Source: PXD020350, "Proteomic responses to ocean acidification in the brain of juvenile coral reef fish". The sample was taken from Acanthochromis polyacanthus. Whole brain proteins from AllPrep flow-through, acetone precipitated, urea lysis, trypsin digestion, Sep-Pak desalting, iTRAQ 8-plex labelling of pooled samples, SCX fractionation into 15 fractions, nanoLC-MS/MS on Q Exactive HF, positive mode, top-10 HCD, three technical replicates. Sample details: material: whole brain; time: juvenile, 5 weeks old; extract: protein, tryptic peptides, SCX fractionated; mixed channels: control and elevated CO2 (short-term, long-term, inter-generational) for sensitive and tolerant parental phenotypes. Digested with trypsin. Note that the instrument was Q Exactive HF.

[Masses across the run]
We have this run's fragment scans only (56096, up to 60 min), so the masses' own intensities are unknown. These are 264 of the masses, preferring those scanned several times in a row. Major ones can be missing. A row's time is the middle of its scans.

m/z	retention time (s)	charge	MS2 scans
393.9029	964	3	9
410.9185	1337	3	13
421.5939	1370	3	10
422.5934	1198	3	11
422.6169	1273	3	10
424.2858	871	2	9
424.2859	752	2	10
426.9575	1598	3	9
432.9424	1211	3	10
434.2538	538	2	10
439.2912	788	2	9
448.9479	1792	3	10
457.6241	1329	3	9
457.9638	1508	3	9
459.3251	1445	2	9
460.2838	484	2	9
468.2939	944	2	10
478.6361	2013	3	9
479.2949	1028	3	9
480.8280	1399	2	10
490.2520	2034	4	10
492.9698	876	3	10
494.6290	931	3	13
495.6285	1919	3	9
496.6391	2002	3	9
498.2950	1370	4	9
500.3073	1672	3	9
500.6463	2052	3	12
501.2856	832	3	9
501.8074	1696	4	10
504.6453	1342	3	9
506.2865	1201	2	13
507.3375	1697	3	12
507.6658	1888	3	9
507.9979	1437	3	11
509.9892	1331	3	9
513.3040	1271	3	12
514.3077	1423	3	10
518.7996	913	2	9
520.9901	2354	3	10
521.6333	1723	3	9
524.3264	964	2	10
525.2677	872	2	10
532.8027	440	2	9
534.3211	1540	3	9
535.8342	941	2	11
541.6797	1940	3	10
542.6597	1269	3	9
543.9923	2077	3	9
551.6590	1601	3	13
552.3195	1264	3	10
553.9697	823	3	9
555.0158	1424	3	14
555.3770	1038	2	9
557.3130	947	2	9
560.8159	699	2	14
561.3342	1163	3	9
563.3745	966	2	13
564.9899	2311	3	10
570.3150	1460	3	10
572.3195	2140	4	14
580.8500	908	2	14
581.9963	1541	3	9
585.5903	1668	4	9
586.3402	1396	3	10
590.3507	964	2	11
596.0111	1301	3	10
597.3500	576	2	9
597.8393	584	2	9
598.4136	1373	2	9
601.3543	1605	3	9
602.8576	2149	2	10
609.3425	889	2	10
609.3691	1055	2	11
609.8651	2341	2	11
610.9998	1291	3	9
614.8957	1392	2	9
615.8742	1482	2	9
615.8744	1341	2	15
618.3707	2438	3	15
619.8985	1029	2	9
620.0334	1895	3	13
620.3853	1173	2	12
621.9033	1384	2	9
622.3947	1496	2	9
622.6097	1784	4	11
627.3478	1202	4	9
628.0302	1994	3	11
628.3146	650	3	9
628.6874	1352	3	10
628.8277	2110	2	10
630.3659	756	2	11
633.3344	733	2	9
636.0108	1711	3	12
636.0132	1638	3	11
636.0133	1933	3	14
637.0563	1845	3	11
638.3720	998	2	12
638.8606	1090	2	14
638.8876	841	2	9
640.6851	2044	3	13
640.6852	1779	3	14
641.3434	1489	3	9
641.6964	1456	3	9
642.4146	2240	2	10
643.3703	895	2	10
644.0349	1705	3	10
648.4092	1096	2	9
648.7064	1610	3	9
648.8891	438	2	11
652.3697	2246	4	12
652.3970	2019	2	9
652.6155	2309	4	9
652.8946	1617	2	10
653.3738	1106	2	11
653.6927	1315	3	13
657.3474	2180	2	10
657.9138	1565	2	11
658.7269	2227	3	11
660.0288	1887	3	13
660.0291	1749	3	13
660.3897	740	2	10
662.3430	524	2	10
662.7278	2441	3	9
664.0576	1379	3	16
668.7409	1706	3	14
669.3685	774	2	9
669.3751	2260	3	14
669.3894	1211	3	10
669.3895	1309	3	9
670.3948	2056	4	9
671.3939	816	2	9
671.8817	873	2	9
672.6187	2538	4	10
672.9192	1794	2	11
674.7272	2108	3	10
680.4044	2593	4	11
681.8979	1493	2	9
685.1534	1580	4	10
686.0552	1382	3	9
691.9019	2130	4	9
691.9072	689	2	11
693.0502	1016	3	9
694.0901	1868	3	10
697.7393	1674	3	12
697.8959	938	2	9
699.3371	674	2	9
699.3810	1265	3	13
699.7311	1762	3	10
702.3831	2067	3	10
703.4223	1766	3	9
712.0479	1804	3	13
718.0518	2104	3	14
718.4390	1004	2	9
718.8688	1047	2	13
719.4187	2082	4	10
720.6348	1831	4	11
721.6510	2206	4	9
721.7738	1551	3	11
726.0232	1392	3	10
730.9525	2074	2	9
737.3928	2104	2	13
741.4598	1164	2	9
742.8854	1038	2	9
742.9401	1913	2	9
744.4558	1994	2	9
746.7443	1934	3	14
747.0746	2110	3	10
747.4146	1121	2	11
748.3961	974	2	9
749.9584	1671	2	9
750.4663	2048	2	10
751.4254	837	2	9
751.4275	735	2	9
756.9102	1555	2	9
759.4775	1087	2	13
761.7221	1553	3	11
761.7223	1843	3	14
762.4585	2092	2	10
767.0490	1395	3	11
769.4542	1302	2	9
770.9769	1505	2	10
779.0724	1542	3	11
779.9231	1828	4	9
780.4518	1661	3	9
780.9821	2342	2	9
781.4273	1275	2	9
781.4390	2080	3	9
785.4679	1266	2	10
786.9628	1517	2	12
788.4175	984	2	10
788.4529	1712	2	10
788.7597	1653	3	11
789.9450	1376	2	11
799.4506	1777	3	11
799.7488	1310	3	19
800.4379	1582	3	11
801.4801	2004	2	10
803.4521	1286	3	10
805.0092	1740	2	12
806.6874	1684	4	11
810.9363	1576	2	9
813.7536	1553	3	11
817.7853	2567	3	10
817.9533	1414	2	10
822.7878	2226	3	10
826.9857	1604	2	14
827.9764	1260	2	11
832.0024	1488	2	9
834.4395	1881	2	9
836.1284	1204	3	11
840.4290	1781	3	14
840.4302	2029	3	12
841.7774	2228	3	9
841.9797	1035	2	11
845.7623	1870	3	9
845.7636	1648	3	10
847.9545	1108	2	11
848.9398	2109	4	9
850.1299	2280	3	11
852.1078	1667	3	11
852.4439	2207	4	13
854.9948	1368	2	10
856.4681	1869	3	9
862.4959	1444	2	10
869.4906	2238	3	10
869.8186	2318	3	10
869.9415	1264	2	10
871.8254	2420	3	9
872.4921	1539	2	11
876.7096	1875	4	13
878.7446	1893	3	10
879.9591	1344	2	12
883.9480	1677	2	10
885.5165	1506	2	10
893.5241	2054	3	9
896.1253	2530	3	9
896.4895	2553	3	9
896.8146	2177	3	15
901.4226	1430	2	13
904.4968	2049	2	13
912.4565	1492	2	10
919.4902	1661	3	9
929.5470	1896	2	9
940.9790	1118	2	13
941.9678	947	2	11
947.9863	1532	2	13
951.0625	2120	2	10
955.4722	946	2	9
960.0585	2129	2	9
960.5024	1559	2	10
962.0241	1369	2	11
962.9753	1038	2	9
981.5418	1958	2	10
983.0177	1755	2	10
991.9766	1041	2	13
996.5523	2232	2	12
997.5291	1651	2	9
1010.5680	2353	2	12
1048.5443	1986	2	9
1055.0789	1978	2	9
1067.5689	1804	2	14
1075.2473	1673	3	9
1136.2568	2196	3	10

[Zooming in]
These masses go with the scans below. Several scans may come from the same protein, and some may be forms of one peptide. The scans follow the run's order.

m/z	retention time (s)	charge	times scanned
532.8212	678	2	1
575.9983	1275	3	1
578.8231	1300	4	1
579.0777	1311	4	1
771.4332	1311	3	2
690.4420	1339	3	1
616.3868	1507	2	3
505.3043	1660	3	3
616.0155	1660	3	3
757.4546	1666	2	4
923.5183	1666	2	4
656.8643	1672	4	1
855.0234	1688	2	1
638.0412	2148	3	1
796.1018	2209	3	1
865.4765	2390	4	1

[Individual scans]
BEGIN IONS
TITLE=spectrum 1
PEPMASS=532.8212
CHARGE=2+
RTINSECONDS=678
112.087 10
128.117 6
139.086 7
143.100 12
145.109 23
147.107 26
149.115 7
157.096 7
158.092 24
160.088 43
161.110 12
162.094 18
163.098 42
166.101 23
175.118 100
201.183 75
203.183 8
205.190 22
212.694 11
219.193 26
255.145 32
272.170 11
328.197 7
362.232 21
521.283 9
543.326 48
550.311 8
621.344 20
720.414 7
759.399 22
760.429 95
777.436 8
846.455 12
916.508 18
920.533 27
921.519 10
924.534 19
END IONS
Suggested sequence: [iTRAQ8plex]-GSTAVGIR
Match confidence: 0.99
Ions assigned: 175.118 y(1); 362.232 b(1); 550.311 b(3); 621.344 b(4); 720.414 b(5); 777.436 b(6); 158.092 y(1)-NH3; 328.197 y(3)-NH3; 112.087 R-NH3 immonium

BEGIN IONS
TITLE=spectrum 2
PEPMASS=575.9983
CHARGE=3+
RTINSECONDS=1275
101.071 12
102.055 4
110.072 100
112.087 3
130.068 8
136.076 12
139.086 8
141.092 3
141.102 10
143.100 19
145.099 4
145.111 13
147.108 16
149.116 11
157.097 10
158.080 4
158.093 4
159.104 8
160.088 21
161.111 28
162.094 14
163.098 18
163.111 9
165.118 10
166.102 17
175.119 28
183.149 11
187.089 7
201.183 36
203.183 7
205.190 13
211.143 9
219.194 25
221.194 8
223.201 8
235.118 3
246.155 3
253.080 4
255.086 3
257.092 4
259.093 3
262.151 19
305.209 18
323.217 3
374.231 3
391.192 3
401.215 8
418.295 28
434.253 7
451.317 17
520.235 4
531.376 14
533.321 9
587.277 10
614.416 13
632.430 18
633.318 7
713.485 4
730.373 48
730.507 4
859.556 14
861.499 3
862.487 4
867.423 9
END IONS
Suggested sequence: [iTRAQ8plex]-LLTVQHPLEESR
Match confidence: 0.99
Ions assigned: 175.119 y(1); 262.151 y(2); 391.192 y(3); 520.235 y(4); 633.318 y(5); 730.373 y(6); 867.423 y(7); 418.295 b(1); 531.376 b(2); 632.430 b(3); 859.556 b(5); 158.093 y(1)-NH3; 614.416 b(3)-H2O; 713.485 b(4)-H2O; 101.071 Q immonium; 102.055 E immonium; 110.072 H immonium; 112.087 R-NH3 immonium

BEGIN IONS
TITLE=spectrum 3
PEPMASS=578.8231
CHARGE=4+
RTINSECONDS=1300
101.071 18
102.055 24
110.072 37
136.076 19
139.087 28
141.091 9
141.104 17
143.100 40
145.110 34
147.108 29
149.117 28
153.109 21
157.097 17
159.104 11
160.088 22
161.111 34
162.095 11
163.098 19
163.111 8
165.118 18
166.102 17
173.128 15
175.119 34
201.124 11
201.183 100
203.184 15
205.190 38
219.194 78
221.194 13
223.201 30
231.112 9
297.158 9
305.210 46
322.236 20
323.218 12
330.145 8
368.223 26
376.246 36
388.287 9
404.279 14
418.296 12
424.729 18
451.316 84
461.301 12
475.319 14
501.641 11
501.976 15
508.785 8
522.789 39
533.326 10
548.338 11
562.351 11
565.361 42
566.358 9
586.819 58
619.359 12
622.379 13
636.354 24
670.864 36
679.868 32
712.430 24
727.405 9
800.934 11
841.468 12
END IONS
Suggested sequence: [iTRAQ8plex]-SGDRQPVQVSIEFNK[iTRAQ8plex]
Match confidence: 0.99
Ions assigned: 451.316 y(1); 565.361 y(2); 712.430 y(3); 841.468 y(4); 424.729 b(5)^2; 522.789 b(7)^2; 586.819 b(8)^2; 636.354 b(9)^2; 679.868 b(10)^2; 800.934 b(12)^2; 548.338 y(2)-NH3; 670.864 b(10)-H2O^2; 727.405 b(11)-H2O^2; 101.071 Q immonium; 102.055 E immonium; 305.210 intact tag

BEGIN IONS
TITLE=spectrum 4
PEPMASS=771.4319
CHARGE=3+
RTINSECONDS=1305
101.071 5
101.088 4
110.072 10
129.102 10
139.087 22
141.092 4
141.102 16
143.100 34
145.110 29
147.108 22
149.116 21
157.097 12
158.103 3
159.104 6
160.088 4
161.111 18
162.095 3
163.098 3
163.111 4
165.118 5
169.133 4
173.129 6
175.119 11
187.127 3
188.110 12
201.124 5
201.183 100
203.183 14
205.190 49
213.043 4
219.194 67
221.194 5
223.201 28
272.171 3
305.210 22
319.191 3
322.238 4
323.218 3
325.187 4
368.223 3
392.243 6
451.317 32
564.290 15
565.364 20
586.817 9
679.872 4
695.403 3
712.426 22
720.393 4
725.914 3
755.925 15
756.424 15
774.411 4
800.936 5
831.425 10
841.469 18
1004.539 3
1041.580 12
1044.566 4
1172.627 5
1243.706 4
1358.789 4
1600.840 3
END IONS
Same neutral mass as scan 3, at another charge and at about the same time. Recurring here: scan 3's b(8)^2, b(10)^2, b(12)^2, y(1), y(2), y(3) and y(4).
Suggested sequence: [iTRAQ8plex]-SGDRQPVQVSIEFNK[iTRAQ8plex]
Match confidence: 0.99
Ions assigned: 451.317 y(1); 565.364 y(2); 712.426 y(3); 841.469 y(4); 1041.580 y(6); 392.243 b(1); 564.290 b(3); 720.393 b(4); 1044.566 b(7); 1172.627 b(8); 586.817 b(8)^2; 679.872 b(10)^2; 1600.840 b(12); 800.936 b(12)^2; 695.403 y(3)-NH3; 831.425 b(5)-NH3; 325.187 internal QPV; 101.071 Q immonium; 305.210 intact tag

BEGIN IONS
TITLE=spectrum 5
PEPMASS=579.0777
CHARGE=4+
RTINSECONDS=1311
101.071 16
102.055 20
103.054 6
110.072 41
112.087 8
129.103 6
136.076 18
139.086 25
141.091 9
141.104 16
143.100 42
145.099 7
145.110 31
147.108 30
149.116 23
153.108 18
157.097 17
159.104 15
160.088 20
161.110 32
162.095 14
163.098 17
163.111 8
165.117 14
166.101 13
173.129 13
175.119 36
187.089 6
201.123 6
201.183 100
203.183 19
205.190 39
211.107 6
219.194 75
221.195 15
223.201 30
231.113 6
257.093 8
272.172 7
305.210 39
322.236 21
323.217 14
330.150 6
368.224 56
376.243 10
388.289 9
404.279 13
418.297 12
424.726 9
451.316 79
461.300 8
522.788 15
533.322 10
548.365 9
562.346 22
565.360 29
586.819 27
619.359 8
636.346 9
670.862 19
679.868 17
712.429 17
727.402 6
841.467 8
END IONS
Suggested sequence: [iTRAQ8plex]-SGDRQPVQVSIEFNK[iTRAQ8plex] as its M+1 isotope
Match confidence: 0.99
Ions assigned: 451.316 y(1); 565.360 y(2); 712.429 y(3); 841.467 y(4); 424.726 b(5)^2; 522.788 b(7)^2; 586.819 b(8)^2; 636.346 b(9)^2; 679.868 b(10)^2; 670.862 b(10)-H2O^2; 727.402 b(11)-H2O^2; 101.071 Q immonium; 102.055 E immonium; 112.087 R-NH3 immonium; 305.210 intact tag

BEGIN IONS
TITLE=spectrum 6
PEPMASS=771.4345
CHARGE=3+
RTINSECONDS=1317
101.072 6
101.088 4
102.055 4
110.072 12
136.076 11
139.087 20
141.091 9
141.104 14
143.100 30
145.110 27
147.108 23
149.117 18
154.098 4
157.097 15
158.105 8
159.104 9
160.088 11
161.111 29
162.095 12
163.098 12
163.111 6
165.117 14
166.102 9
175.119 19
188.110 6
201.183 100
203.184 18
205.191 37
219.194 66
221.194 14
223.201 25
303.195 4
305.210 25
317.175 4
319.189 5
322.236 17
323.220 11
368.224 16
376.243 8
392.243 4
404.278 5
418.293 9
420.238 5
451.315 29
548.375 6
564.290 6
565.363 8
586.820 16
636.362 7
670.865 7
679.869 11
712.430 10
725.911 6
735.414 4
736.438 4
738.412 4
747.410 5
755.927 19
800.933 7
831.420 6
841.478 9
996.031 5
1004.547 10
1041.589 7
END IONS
The same precursor as scan 4 and at about the same time. Shared peaks include scan 4's b(8)^2, b(10)^2, b(12)^2, y(1), y(2), y(3), y(4) and y(6).
Suggested sequence: [iTRAQ8plex]-SGDRQPVQVSIEFNK[iTRAQ8plex]
Match confidence: 0.90
Ions assigned: 451.315 y(1); 565.363 y(2); 712.430 y(3); 841.478 y(4); 1041.589 y(6); 392.243 b(1); 564.290 b(3); 586.820 b(8)^2; 636.362 b(9)^2; 679.869 b(10)^2; 800.933 b(12)^2; 831.420 b(5)-NH3; 670.865 b(10)-H2O^2; 101.072 Q immonium; 102.055 E immonium; 305.210 intact tag

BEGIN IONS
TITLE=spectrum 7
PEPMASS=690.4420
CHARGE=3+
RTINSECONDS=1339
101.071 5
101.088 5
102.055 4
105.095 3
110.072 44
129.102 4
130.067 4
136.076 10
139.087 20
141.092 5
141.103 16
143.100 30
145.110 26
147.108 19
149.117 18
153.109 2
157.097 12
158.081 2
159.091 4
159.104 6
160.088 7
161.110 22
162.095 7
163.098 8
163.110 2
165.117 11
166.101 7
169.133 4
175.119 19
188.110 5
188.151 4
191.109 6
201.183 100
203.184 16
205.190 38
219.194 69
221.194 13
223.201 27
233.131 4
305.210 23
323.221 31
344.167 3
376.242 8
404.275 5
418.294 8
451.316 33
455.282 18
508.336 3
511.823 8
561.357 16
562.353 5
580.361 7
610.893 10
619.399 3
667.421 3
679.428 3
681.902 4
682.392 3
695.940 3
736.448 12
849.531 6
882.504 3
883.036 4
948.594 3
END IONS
Suggested sequence: [iTRAQ8plex]-GK[iTRAQ8plex]DIVVLGVEK[iTRAQ8plex]
Match confidence: 0.90
Ions assigned: 451.316 y(1); 580.361 y(2); 679.428 y(3); 736.448 y(4); 849.531 y(5); 948.594 y(6); 455.282 b(3)^2; 511.823 b(4)^2; 561.357 b(5)^2; 610.893 b(6)^2; 695.940 b(8)^2; 562.353 y(2)-H2O; 102.055 E immonium; 305.210 intact tag

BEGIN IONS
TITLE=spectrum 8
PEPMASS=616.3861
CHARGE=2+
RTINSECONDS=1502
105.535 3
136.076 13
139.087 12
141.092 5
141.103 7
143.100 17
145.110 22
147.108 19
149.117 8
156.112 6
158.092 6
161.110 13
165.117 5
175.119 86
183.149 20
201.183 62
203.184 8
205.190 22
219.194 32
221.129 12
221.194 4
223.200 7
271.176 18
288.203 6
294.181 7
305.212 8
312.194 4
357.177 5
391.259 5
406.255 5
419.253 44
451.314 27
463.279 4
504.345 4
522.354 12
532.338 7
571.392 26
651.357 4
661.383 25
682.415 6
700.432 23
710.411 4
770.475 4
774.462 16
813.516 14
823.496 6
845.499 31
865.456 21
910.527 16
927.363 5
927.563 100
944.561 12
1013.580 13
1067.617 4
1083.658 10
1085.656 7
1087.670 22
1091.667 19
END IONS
Suggested sequence: [iTRAQ8plex]-NIELAVIR
Match confidence: 0.99
Ions assigned: 175.119 y(1); 288.203 y(2); 571.392 y(5); 700.432 y(6); 813.516 y(7); 419.253 b(1); 532.338 b(2); 661.383 b(3); 774.462 b(4); 845.499 b(5); 944.561 b(6); 158.092 y(1)-NH3; 271.176 y(2)-NH3; 682.415 y(6)-H2O; 391.259 a(1); 504.345 a(2); 305.212 intact tag

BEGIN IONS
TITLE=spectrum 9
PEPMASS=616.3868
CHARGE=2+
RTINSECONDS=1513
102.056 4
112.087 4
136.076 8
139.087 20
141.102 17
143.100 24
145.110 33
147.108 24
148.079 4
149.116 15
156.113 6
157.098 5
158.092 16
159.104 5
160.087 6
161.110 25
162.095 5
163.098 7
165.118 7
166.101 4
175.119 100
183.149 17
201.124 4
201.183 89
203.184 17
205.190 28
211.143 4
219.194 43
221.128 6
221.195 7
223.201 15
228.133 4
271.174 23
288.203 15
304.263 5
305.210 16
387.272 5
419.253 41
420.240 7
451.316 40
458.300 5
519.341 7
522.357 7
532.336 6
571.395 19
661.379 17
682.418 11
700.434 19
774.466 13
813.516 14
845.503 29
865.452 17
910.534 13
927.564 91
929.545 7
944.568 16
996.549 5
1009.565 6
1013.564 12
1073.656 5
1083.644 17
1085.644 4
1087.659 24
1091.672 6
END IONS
Same precursor as scan 8 and at about the same time. Recurring here: scan 8's b(4), b(5), b(6), y(1), y(2), y(5), y(6) and y(7).
Suggested sequence: [iTRAQ8plex]-NIELAVIR
Match confidence: 0.99
Ions assigned: 175.119 y(1); 288.203 y(2); 387.272 y(3); 458.300 y(4); 571.395 y(5); 700.434 y(6); 813.516 y(7); 419.253 b(1); 532.336 b(2); 661.379 b(3); 774.466 b(4); 845.503 b(5); 944.568 b(6); 158.092 y(1)-NH3; 271.174 y(2)-NH3; 682.418 y(6)-H2O; 102.056 E immonium; 112.087 R-NH3 immonium; 305.210 intact tag

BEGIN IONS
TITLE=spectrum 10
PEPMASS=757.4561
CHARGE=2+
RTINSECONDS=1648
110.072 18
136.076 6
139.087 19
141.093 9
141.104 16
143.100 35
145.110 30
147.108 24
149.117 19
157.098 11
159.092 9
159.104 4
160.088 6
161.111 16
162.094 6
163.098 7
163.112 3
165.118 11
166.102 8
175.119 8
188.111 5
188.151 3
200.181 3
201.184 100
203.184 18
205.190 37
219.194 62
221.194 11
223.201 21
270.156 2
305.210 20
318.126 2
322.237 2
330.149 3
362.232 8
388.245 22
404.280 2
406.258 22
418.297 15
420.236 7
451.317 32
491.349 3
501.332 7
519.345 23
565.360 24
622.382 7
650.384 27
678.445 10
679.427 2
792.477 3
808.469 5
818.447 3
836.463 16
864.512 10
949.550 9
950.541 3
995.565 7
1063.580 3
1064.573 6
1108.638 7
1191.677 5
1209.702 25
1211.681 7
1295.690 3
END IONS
Suggested sequence: [iTRAQ8plex]-TLMWINK[iTRAQ8plex]
Match confidence: 0.99
Ions assigned: 451.317 y(1); 565.360 y(2); 678.445 y(3); 995.565 y(5); 1108.638 y(6); 406.258 b(1); 519.345 b(2); 650.384 b(3); 836.463 b(4); 949.550 b(5); 1063.580 b(6); 501.332 b(2)-H2O; 818.447 b(4)-H2O; 491.349 a(2); 622.382 a(3); 808.469 a(4); 159.092 W immonium; 305.210 intact tag

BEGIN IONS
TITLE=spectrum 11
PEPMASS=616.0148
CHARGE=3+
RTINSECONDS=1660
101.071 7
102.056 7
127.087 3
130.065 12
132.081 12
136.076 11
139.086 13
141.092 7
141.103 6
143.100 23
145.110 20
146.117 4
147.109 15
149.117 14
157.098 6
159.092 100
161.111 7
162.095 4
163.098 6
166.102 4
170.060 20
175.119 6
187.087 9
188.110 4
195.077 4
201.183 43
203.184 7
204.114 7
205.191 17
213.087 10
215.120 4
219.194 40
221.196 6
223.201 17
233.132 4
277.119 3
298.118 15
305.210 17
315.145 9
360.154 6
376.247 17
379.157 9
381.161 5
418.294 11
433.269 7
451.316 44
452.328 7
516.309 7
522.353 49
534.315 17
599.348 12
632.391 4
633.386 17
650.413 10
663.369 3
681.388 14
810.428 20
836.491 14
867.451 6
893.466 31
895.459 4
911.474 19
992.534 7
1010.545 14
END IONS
Suggested sequence: [iTRAQ8plex]-AGTFETVWQAK[iTRAQ8plex]
Match confidence: 0.99
Ions assigned: 451.316 y(1); 522.353 y(2); 650.413 y(3); 836.491 y(4); 376.247 b(1); 433.269 b(2); 534.315 b(3); 681.388 b(4); 810.428 b(5); 911.474 b(6); 1010.545 b(7); 633.386 y(3)-NH3; 516.309 b(3)-H2O; 663.369 b(4)-H2O; 893.466 b(6)-H2O; 992.534 b(7)-H2O; 277.119 internal FE; 315.145 internal WQ; 101.071 Q immonium; 102.056 E immonium; 159.092 W immonium; 305.210 intact tag

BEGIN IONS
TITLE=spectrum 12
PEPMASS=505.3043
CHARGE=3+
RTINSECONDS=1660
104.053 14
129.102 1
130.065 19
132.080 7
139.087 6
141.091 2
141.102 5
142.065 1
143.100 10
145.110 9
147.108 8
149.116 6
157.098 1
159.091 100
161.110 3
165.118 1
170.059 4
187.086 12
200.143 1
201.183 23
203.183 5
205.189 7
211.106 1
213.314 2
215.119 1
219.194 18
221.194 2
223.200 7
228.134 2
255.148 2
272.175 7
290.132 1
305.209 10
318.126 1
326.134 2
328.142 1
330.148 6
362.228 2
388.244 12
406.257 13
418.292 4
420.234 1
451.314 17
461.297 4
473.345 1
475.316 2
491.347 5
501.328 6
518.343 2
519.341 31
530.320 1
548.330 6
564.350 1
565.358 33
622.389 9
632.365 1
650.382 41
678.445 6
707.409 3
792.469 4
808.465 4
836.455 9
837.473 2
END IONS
The same neutral mass as scan 10, at another charge and at about the same time. Recurring here: scan 10's b(1), b(2), b(3), b(4), y(1), y(2) and y(3).
Suggested sequence: [iTRAQ8plex]-TLMWINK[iTRAQ8plex]
Match confidence: 0.99
Ions assigned: 451.314 y(1); 565.358 y(2); 678.445 y(3); 406.257 b(1); 519.341 b(2); 650.382 b(3); 836.455 b(4); 548.330 y(2)-NH3; 501.328 b(2)-H2O; 632.365 b(3)-H2O; 491.347 a(2); 622.389 a(3); 808.465 a(4); 228.134 internal IN; 290.132 internal MW-CO; 318.126 internal MW; 104.053 M immonium; 159.091 W immonium; 305.209 intact tag

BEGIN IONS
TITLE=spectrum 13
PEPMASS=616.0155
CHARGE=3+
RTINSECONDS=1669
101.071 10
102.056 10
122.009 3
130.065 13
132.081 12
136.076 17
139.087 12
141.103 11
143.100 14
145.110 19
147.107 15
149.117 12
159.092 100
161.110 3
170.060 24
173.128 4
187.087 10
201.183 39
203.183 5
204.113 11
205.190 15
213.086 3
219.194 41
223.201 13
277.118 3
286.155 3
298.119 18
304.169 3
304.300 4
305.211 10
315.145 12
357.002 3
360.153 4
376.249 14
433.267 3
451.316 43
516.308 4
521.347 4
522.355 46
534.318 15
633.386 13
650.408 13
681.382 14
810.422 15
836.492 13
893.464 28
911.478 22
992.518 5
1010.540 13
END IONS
Same precursor as scan 11 and at about the same time. Recurring here: that scan's b(4), b(5), b(6), b(7), y(1), y(2), y(3) and y(4).
Suggested sequence: [iTRAQ8plex]-AGTFETVWQAK[iTRAQ8plex]
Match confidence: 0.99
Ions assigned: 451.316 y(1); 522.355 y(2); 650.408 y(3); 836.492 y(4); 376.249 b(1); 433.267 b(2); 534.318 b(3); 681.382 b(4); 810.422 b(5); 911.478 b(6); 1010.540 b(7); 633.386 y(3)-NH3; 516.308 b(3)-H2O; 893.464 b(6)-H2O; 992.518 b(7)-H2O; 277.118 internal FE; 286.155 internal VW; 315.145 internal WQ; 101.071 Q immonium; 102.056 E immonium; 159.092 W immonium; 305.211 intact tag

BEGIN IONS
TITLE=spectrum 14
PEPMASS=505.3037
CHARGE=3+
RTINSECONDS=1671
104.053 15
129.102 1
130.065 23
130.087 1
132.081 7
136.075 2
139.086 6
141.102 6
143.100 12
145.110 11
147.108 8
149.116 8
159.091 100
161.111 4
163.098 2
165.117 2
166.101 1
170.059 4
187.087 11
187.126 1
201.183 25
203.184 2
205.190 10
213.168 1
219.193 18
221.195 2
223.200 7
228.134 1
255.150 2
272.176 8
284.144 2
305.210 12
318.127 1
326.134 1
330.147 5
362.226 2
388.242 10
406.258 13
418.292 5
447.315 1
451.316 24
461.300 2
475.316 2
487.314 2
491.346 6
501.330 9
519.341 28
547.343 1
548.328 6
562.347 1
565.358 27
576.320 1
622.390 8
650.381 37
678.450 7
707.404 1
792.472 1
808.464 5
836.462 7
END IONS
Same precursor as scan 12 and at about the same time. Recurring here: scan 12's b(1), b(2), b(3), b(4), y(1) and y(2).
Suggested sequence: [iTRAQ8plex]-TLMWINK[iTRAQ8plex]
Match confidence: 0.99
Ions assigned: 451.316 y(1); 565.358 y(2); 406.258 b(1); 519.341 b(2); 650.381 b(3); 836.462 b(4); 548.328 y(2)-NH3; 501.330 b(2)-H2O; 491.346 a(2); 622.390 a(3); 808.464 a(4); 228.134 internal IN; 318.127 internal MW; 104.053 M immonium; 159.091 W immonium; 305.210 intact tag

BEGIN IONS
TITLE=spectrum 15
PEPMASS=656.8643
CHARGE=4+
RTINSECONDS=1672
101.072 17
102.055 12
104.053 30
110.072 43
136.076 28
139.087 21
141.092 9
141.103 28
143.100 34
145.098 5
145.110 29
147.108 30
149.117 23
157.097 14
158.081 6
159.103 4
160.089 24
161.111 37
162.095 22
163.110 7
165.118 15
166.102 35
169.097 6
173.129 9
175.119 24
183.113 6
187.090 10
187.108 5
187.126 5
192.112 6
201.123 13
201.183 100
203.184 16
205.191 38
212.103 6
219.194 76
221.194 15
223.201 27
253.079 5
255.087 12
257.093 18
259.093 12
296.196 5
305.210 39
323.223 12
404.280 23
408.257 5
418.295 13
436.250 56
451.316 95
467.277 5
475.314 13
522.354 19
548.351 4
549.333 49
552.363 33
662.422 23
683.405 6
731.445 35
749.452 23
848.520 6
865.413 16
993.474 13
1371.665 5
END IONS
Suggested sequence: [iTRAQ8plex]-MLLSVTPNVRPDADQMTK[iTRAQ8plex]
Match confidence: 0.90
Ions assigned: 451.316 y(1); 552.363 y(2); 683.405 y(3); 436.250 b(1); 549.333 b(2); 662.422 b(3); 749.452 b(4); 848.520 b(5); 731.445 b(4)-H2O; 408.257 a(1); 101.072 Q immonium; 104.053 M immonium; 305.210 intact tag

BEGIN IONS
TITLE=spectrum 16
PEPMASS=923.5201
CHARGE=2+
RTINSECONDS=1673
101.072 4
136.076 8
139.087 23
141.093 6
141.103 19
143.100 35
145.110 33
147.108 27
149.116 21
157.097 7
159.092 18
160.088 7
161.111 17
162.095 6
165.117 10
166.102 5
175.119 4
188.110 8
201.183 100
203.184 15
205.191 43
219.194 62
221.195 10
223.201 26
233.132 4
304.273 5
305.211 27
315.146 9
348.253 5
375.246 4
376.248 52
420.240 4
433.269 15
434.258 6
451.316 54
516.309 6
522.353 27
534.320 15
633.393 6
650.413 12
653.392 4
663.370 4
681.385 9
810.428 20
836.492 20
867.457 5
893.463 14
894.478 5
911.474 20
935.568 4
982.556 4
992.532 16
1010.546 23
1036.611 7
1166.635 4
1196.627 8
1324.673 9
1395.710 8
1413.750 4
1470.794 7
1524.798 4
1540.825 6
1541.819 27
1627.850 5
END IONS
The same neutral mass as scan 13, in a different charge state and at about the same time. Shared peaks include that scan's b(4), b(5), b(6), b(7), y(1), y(2), y(3) and y(4).
Suggested sequence: [iTRAQ8plex]-AGTFETVWQAK[iTRAQ8plex]
Match confidence: 0.99
Ions assigned: 451.316 y(1); 522.353 y(2); 650.413 y(3); 836.492 y(4); 935.568 y(5); 1036.611 y(6); 1413.750 y(9); 1470.794 y(10); 376.248 b(1); 433.269 b(2); 534.320 b(3); 681.385 b(4); 810.428 b(5); 911.474 b(6); 1010.546 b(7); 1196.627 b(8); 1324.673 b(9); 1395.710 b(10); 633.393 y(3)-NH3; 516.309 b(3)-H2O; 663.370 b(4)-H2O; 893.463 b(6)-H2O; 992.532 b(7)-H2O; 348.253 a(1); 653.392 a(4); 101.072 Q immonium; 159.092 W immonium; 305.211 intact tag

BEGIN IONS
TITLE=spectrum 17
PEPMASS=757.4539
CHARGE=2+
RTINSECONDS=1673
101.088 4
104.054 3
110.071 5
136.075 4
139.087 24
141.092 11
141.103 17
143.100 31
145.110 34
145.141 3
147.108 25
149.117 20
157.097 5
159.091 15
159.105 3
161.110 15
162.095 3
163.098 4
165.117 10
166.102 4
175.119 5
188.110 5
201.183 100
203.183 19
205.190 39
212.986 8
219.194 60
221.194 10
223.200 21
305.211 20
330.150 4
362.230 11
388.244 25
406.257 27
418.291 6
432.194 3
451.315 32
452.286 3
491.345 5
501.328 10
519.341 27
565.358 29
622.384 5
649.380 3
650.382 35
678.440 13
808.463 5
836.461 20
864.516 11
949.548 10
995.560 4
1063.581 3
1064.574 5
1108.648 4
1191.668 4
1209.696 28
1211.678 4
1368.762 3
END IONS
The same neutral mass as scan 12, at another charge and at about the same time. Shared peaks include scan 12's b(1), b(2), b(3), b(4), y(1), y(2) and y(3).
Suggested sequence: [iTRAQ8plex]-TLMWINK[iTRAQ8plex]
Match confidence: 0.99
Ions assigned: 451.315 y(1); 565.358 y(2); 678.440 y(3); 864.516 y(4); 995.560 y(5); 1108.648 y(6); 406.257 b(1); 519.341 b(2); 650.382 b(3); 836.461 b(4); 949.548 b(5); 1063.581 b(6); 501.328 b(2)-H2O; 491.345 a(2); 622.384 a(3); 808.463 a(4); 104.054 M immonium; 159.091 W immonium; 305.211 intact tag

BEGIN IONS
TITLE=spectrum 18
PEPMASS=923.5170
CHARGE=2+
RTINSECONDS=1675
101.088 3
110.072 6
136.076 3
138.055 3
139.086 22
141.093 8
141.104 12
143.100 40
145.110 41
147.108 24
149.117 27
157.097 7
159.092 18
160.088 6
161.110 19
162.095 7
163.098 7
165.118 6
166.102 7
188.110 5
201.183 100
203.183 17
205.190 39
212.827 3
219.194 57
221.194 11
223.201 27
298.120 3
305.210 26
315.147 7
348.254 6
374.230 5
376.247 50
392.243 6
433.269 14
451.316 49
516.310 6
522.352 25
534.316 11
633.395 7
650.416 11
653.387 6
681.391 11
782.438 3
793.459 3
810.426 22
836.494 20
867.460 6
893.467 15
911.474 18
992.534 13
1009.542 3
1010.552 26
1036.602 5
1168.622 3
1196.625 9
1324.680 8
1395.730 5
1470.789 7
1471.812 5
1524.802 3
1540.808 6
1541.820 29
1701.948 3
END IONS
Same neutral mass as scan 11, in a different charge state and at about the same time. The peaks in common include scan 11's b(4), b(5), b(6), b(7), y(1), y(2), y(3) and y(4).
Suggested sequence: [iTRAQ8plex]-AGTFETVWQAK[iTRAQ8plex]
Match confidence: 0.99
Ions assigned: 451.316 y(1); 522.352 y(2); 650.416 y(3); 836.494 y(4); 1036.602 y(6); 1470.789 y(10); 376.247 b(1); 433.269 b(2); 534.316 b(3); 681.391 b(4); 810.426 b(5); 911.474 b(6); 1010.552 b(7); 1196.625 b(8); 1324.680 b(9); 1395.730 b(10); 633.395 y(3)-NH3; 516.310 b(3)-H2O; 893.467 b(6)-H2O; 992.534 b(7)-H2O; 348.254 a(1); 653.387 a(4); 782.438 a(5); 1168.622 a(8); 159.092 W immonium; 305.210 intact tag

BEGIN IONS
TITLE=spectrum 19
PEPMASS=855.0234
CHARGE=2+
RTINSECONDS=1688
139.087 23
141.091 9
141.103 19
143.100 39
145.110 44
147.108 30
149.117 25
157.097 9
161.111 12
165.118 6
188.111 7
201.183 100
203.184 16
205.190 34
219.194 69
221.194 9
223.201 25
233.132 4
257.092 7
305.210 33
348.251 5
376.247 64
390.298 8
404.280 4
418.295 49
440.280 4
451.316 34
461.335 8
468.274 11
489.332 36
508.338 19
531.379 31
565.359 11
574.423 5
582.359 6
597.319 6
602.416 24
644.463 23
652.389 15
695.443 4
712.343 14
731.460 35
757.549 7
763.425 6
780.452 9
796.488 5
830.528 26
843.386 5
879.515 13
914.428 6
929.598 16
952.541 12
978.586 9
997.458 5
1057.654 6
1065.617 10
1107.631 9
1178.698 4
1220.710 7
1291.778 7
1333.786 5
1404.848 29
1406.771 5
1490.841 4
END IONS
Suggested sequence: [iTRAQ8plex]-ALLEVVQSGGK[iTRAQ8plex]
Match confidence: 0.99
Ions assigned: 451.316 y(1); 508.338 y(2); 565.359 y(3); 652.389 y(4); 780.452 y(5); 879.515 y(6); 978.586 y(7); 1107.631 y(8); 1220.710 y(9); 1333.786 y(10); 376.247 b(1); 489.332 b(2); 602.416 b(3); 731.460 b(4); 830.528 b(5); 929.598 b(6); 1057.654 b(7); 763.425 y(5)-NH3; 348.251 a(1); 461.335 a(2); 574.423 a(3); 305.210 intact tag
Looks chimeric with: [iTRAQ8plex]-LLIIGNSSVGK[iTRAQ8plex], charge 2, m/z 855.04; its peaks: 531.379 b(2); 644.463 b(3); 757.549 b(4); 1065.617 y(8); 1178.698 y(9); 1291.778 y(10)

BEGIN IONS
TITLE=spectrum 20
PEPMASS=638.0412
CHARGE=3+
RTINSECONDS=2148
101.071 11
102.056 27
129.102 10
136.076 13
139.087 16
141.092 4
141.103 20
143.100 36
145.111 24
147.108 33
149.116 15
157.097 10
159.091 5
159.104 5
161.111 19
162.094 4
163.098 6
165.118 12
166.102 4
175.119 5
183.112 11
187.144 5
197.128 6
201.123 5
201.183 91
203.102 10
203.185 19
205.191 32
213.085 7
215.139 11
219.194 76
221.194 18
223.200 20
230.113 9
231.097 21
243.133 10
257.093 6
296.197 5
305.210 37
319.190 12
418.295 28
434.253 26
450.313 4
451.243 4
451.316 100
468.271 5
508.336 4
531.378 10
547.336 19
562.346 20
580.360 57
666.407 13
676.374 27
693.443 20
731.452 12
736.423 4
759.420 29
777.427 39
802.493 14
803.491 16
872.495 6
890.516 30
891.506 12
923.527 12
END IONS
Suggested sequence: [iTRAQ8plex]-EIETLVTEIEK[iTRAQ8plex]
Match confidence: 0.99
Ions assigned: 451.316 y(1); 580.360 y(2); 693.443 y(3); 923.527 y(5); 434.253 b(1); 547.336 b(2); 676.374 b(3); 777.427 b(4); 890.516 b(5); 562.346 y(2)-H2O; 759.420 b(4)-H2O; 872.495 b(5)-H2O; 102.056 E immonium; 305.210 intact tag

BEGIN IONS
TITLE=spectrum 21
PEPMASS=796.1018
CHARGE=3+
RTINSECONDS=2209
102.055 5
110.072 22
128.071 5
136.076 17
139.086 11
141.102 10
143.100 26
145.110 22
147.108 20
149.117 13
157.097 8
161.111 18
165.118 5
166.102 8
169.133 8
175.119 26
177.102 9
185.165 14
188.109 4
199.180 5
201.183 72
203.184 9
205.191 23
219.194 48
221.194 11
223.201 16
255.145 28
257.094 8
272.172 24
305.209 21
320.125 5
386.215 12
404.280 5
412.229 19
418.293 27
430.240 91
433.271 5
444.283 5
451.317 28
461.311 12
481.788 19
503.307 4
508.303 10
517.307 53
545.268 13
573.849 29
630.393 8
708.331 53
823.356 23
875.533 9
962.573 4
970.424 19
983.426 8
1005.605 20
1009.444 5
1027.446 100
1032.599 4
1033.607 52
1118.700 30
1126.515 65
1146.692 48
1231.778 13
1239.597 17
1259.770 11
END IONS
Suggested sequence: [iTRAQ8plex]-RPFGISALIVGFDYDGTPR as its M+1 isotope
Match confidence: 0.99
Ions assigned: 175.119 y(1); 272.172 y(2); 430.240 y(4); 545.268 y(5); 708.331 y(6); 823.356 y(7); 970.424 y(8); 1027.446 y(9); 1126.515 y(10); 1239.597 y(11); 461.311 b(1); 875.533 b(5); 962.573 b(6); 481.788 b(6)^2; 1033.607 b(7); 517.307 b(7)^2; 1146.692 b(8); 573.849 b(8)^2; 1259.770 b(9); 630.393 b(9)^2; 255.145 y(2)-NH3; 412.229 y(4)-H2O; 1009.444 y(9)-H2O; 508.303 b(7)-H2O^2; 1005.605 a(7); 1118.700 a(8); 1231.778 a(9); 157.097 internal VG; 320.125 internal GFD; 136.076 Y immonium; 305.209 intact tag

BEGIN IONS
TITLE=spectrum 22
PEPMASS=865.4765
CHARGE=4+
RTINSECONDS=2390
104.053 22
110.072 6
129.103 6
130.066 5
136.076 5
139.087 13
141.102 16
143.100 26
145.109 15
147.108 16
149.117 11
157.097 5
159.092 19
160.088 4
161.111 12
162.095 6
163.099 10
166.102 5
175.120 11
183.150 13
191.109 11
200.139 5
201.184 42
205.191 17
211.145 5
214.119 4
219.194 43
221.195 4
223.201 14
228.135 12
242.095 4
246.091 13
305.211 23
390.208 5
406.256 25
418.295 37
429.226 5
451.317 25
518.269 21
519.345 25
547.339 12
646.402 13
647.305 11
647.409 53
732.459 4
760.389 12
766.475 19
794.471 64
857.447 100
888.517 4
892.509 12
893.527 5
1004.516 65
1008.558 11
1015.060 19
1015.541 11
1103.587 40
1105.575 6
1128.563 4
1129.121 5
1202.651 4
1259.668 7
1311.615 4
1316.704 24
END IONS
Suggested sequence: [iTRAQ8plex]-IEVVLRPGTVEATNMNIGGVVFPLEQQSR as its M+1 isotope
Match confidence: 0.95
Ions assigned: 175.120 y(1); 390.208 y(3); 518.269 y(4); 647.305 y(5); 760.389 y(6); 857.447 y(7); 429.226 y(7)^2; 1004.516 y(8); 1103.587 y(9); 1202.651 y(10); 1259.668 y(11); 1316.704 y(12); 418.295 b(1); 547.339 b(2); 646.402 b(3); 892.509 b(14)^2; 1015.060 b(16)^2; 519.345 a(2); 129.103 internal GV-CO; 157.097 internal GV; 183.150 internal PL-CO; 200.139 internal NI-CO; 211.145 internal PL; 214.119 internal GGV; 228.135 internal NI; 246.091 internal NM; 104.053 M immonium; 305.211 intact tag; 647.409 b(3) M+1

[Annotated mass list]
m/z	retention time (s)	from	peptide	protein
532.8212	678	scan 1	[iTRAQ8plex]-GSTAVGIR	Proteasome subunit alpha type (A0A3Q1GU24)
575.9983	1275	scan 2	[iTRAQ8plex]-LLTVQHPLEESR	SCY1 like pseudokinase 2 (A0A3Q1HTC6)
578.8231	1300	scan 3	[iTRAQ8plex]-SGDRQPVQVSIEFNK[iTRAQ8plex]	Cannabinoid receptor interacting protein 1a (A0A3Q1GV93)
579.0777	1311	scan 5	[iTRAQ8plex]-SGDRQPVQVSIEFNK[iTRAQ8plex] as its M+1 isotope	Cannabinoid receptor interacting protein 1a (A0A3Q1GV93)
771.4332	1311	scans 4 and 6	[iTRAQ8plex]-SGDRQPVQVSIEFNK[iTRAQ8plex]	Cannabinoid receptor interacting protein 1a (A0A3Q1GV93)
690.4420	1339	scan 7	[iTRAQ8plex]-GK[iTRAQ8plex]DIVVLGVEK[iTRAQ8plex]	Proteasome subunit alpha type (A0A3Q1GU24)
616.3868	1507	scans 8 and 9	[iTRAQ8plex]-NIELAVIR	Proteasome subunit alpha type (A0A3Q1GU24)
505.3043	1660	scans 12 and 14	[iTRAQ8plex]-TLMWINK[iTRAQ8plex]	Cannabinoid receptor interacting protein 1a (A0A3Q1GV93)
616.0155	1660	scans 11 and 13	[iTRAQ8plex]-AGTFETVWQAK[iTRAQ8plex]	Cannabinoid receptor interacting protein 1a (A0A3Q1GV93)
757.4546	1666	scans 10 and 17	[iTRAQ8plex]-TLMWINK[iTRAQ8plex]	Cannabinoid receptor interacting protein 1a (A0A3Q1GV93)
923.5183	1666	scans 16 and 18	[iTRAQ8plex]-AGTFETVWQAK[iTRAQ8plex]	Cannabinoid receptor interacting protein 1a (A0A3Q1GV93)
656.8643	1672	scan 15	[iTRAQ8plex]-MLLSVTPNVRPDADQMTK[iTRAQ8plex]	SCY1 like pseudokinase 2 (A0A3Q1HTC6)
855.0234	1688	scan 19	[iTRAQ8plex]-ALLEVVQSGGK[iTRAQ8plex]	Proteasome subunit alpha type (A0A3Q1GU24)
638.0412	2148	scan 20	[iTRAQ8plex]-EIETLVTEIEK[iTRAQ8plex]	Proteasome subunit alpha type (A0A3Q1GU24)
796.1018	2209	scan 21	[iTRAQ8plex]-RPFGISALIVGFDYDGTPR as its M+1 isotope	Proteasome subunit alpha type (A0A3Q1GU24)
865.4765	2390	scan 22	[iTRAQ8plex]-IEVVLRPGTVEATNMNIGGVVFPLEQQSR as its M+1 isotope	Cannabinoid receptor interacting protein 1a (A0A3Q1GV93)

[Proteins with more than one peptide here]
- Scans 1, 7, 8, 9, 19, 20 and 21: 6 peptides of Proteasome subunit alpha type (A0A3Q1GU24). These scans cover residues 31-49, 127-145, 196-214 and 226-236 of its 251 residues.
- Scans 2 and 15: 2 peptides of SCY1 like pseudokinase 2 (A0A3Q1HTC6). These scans cover residues 101-112 and 306-323 of its 925 residues.
- Scans 3, 4, 5, 6, 10, 11, 12, 13, 14, 16, 17, 18 and 22: 4 peptides of Cannabinoid receptor interacting protein 1a (A0A3Q1GV93). These scans cover residues 48-76, 97-122 and 152-158 of its 162 residues.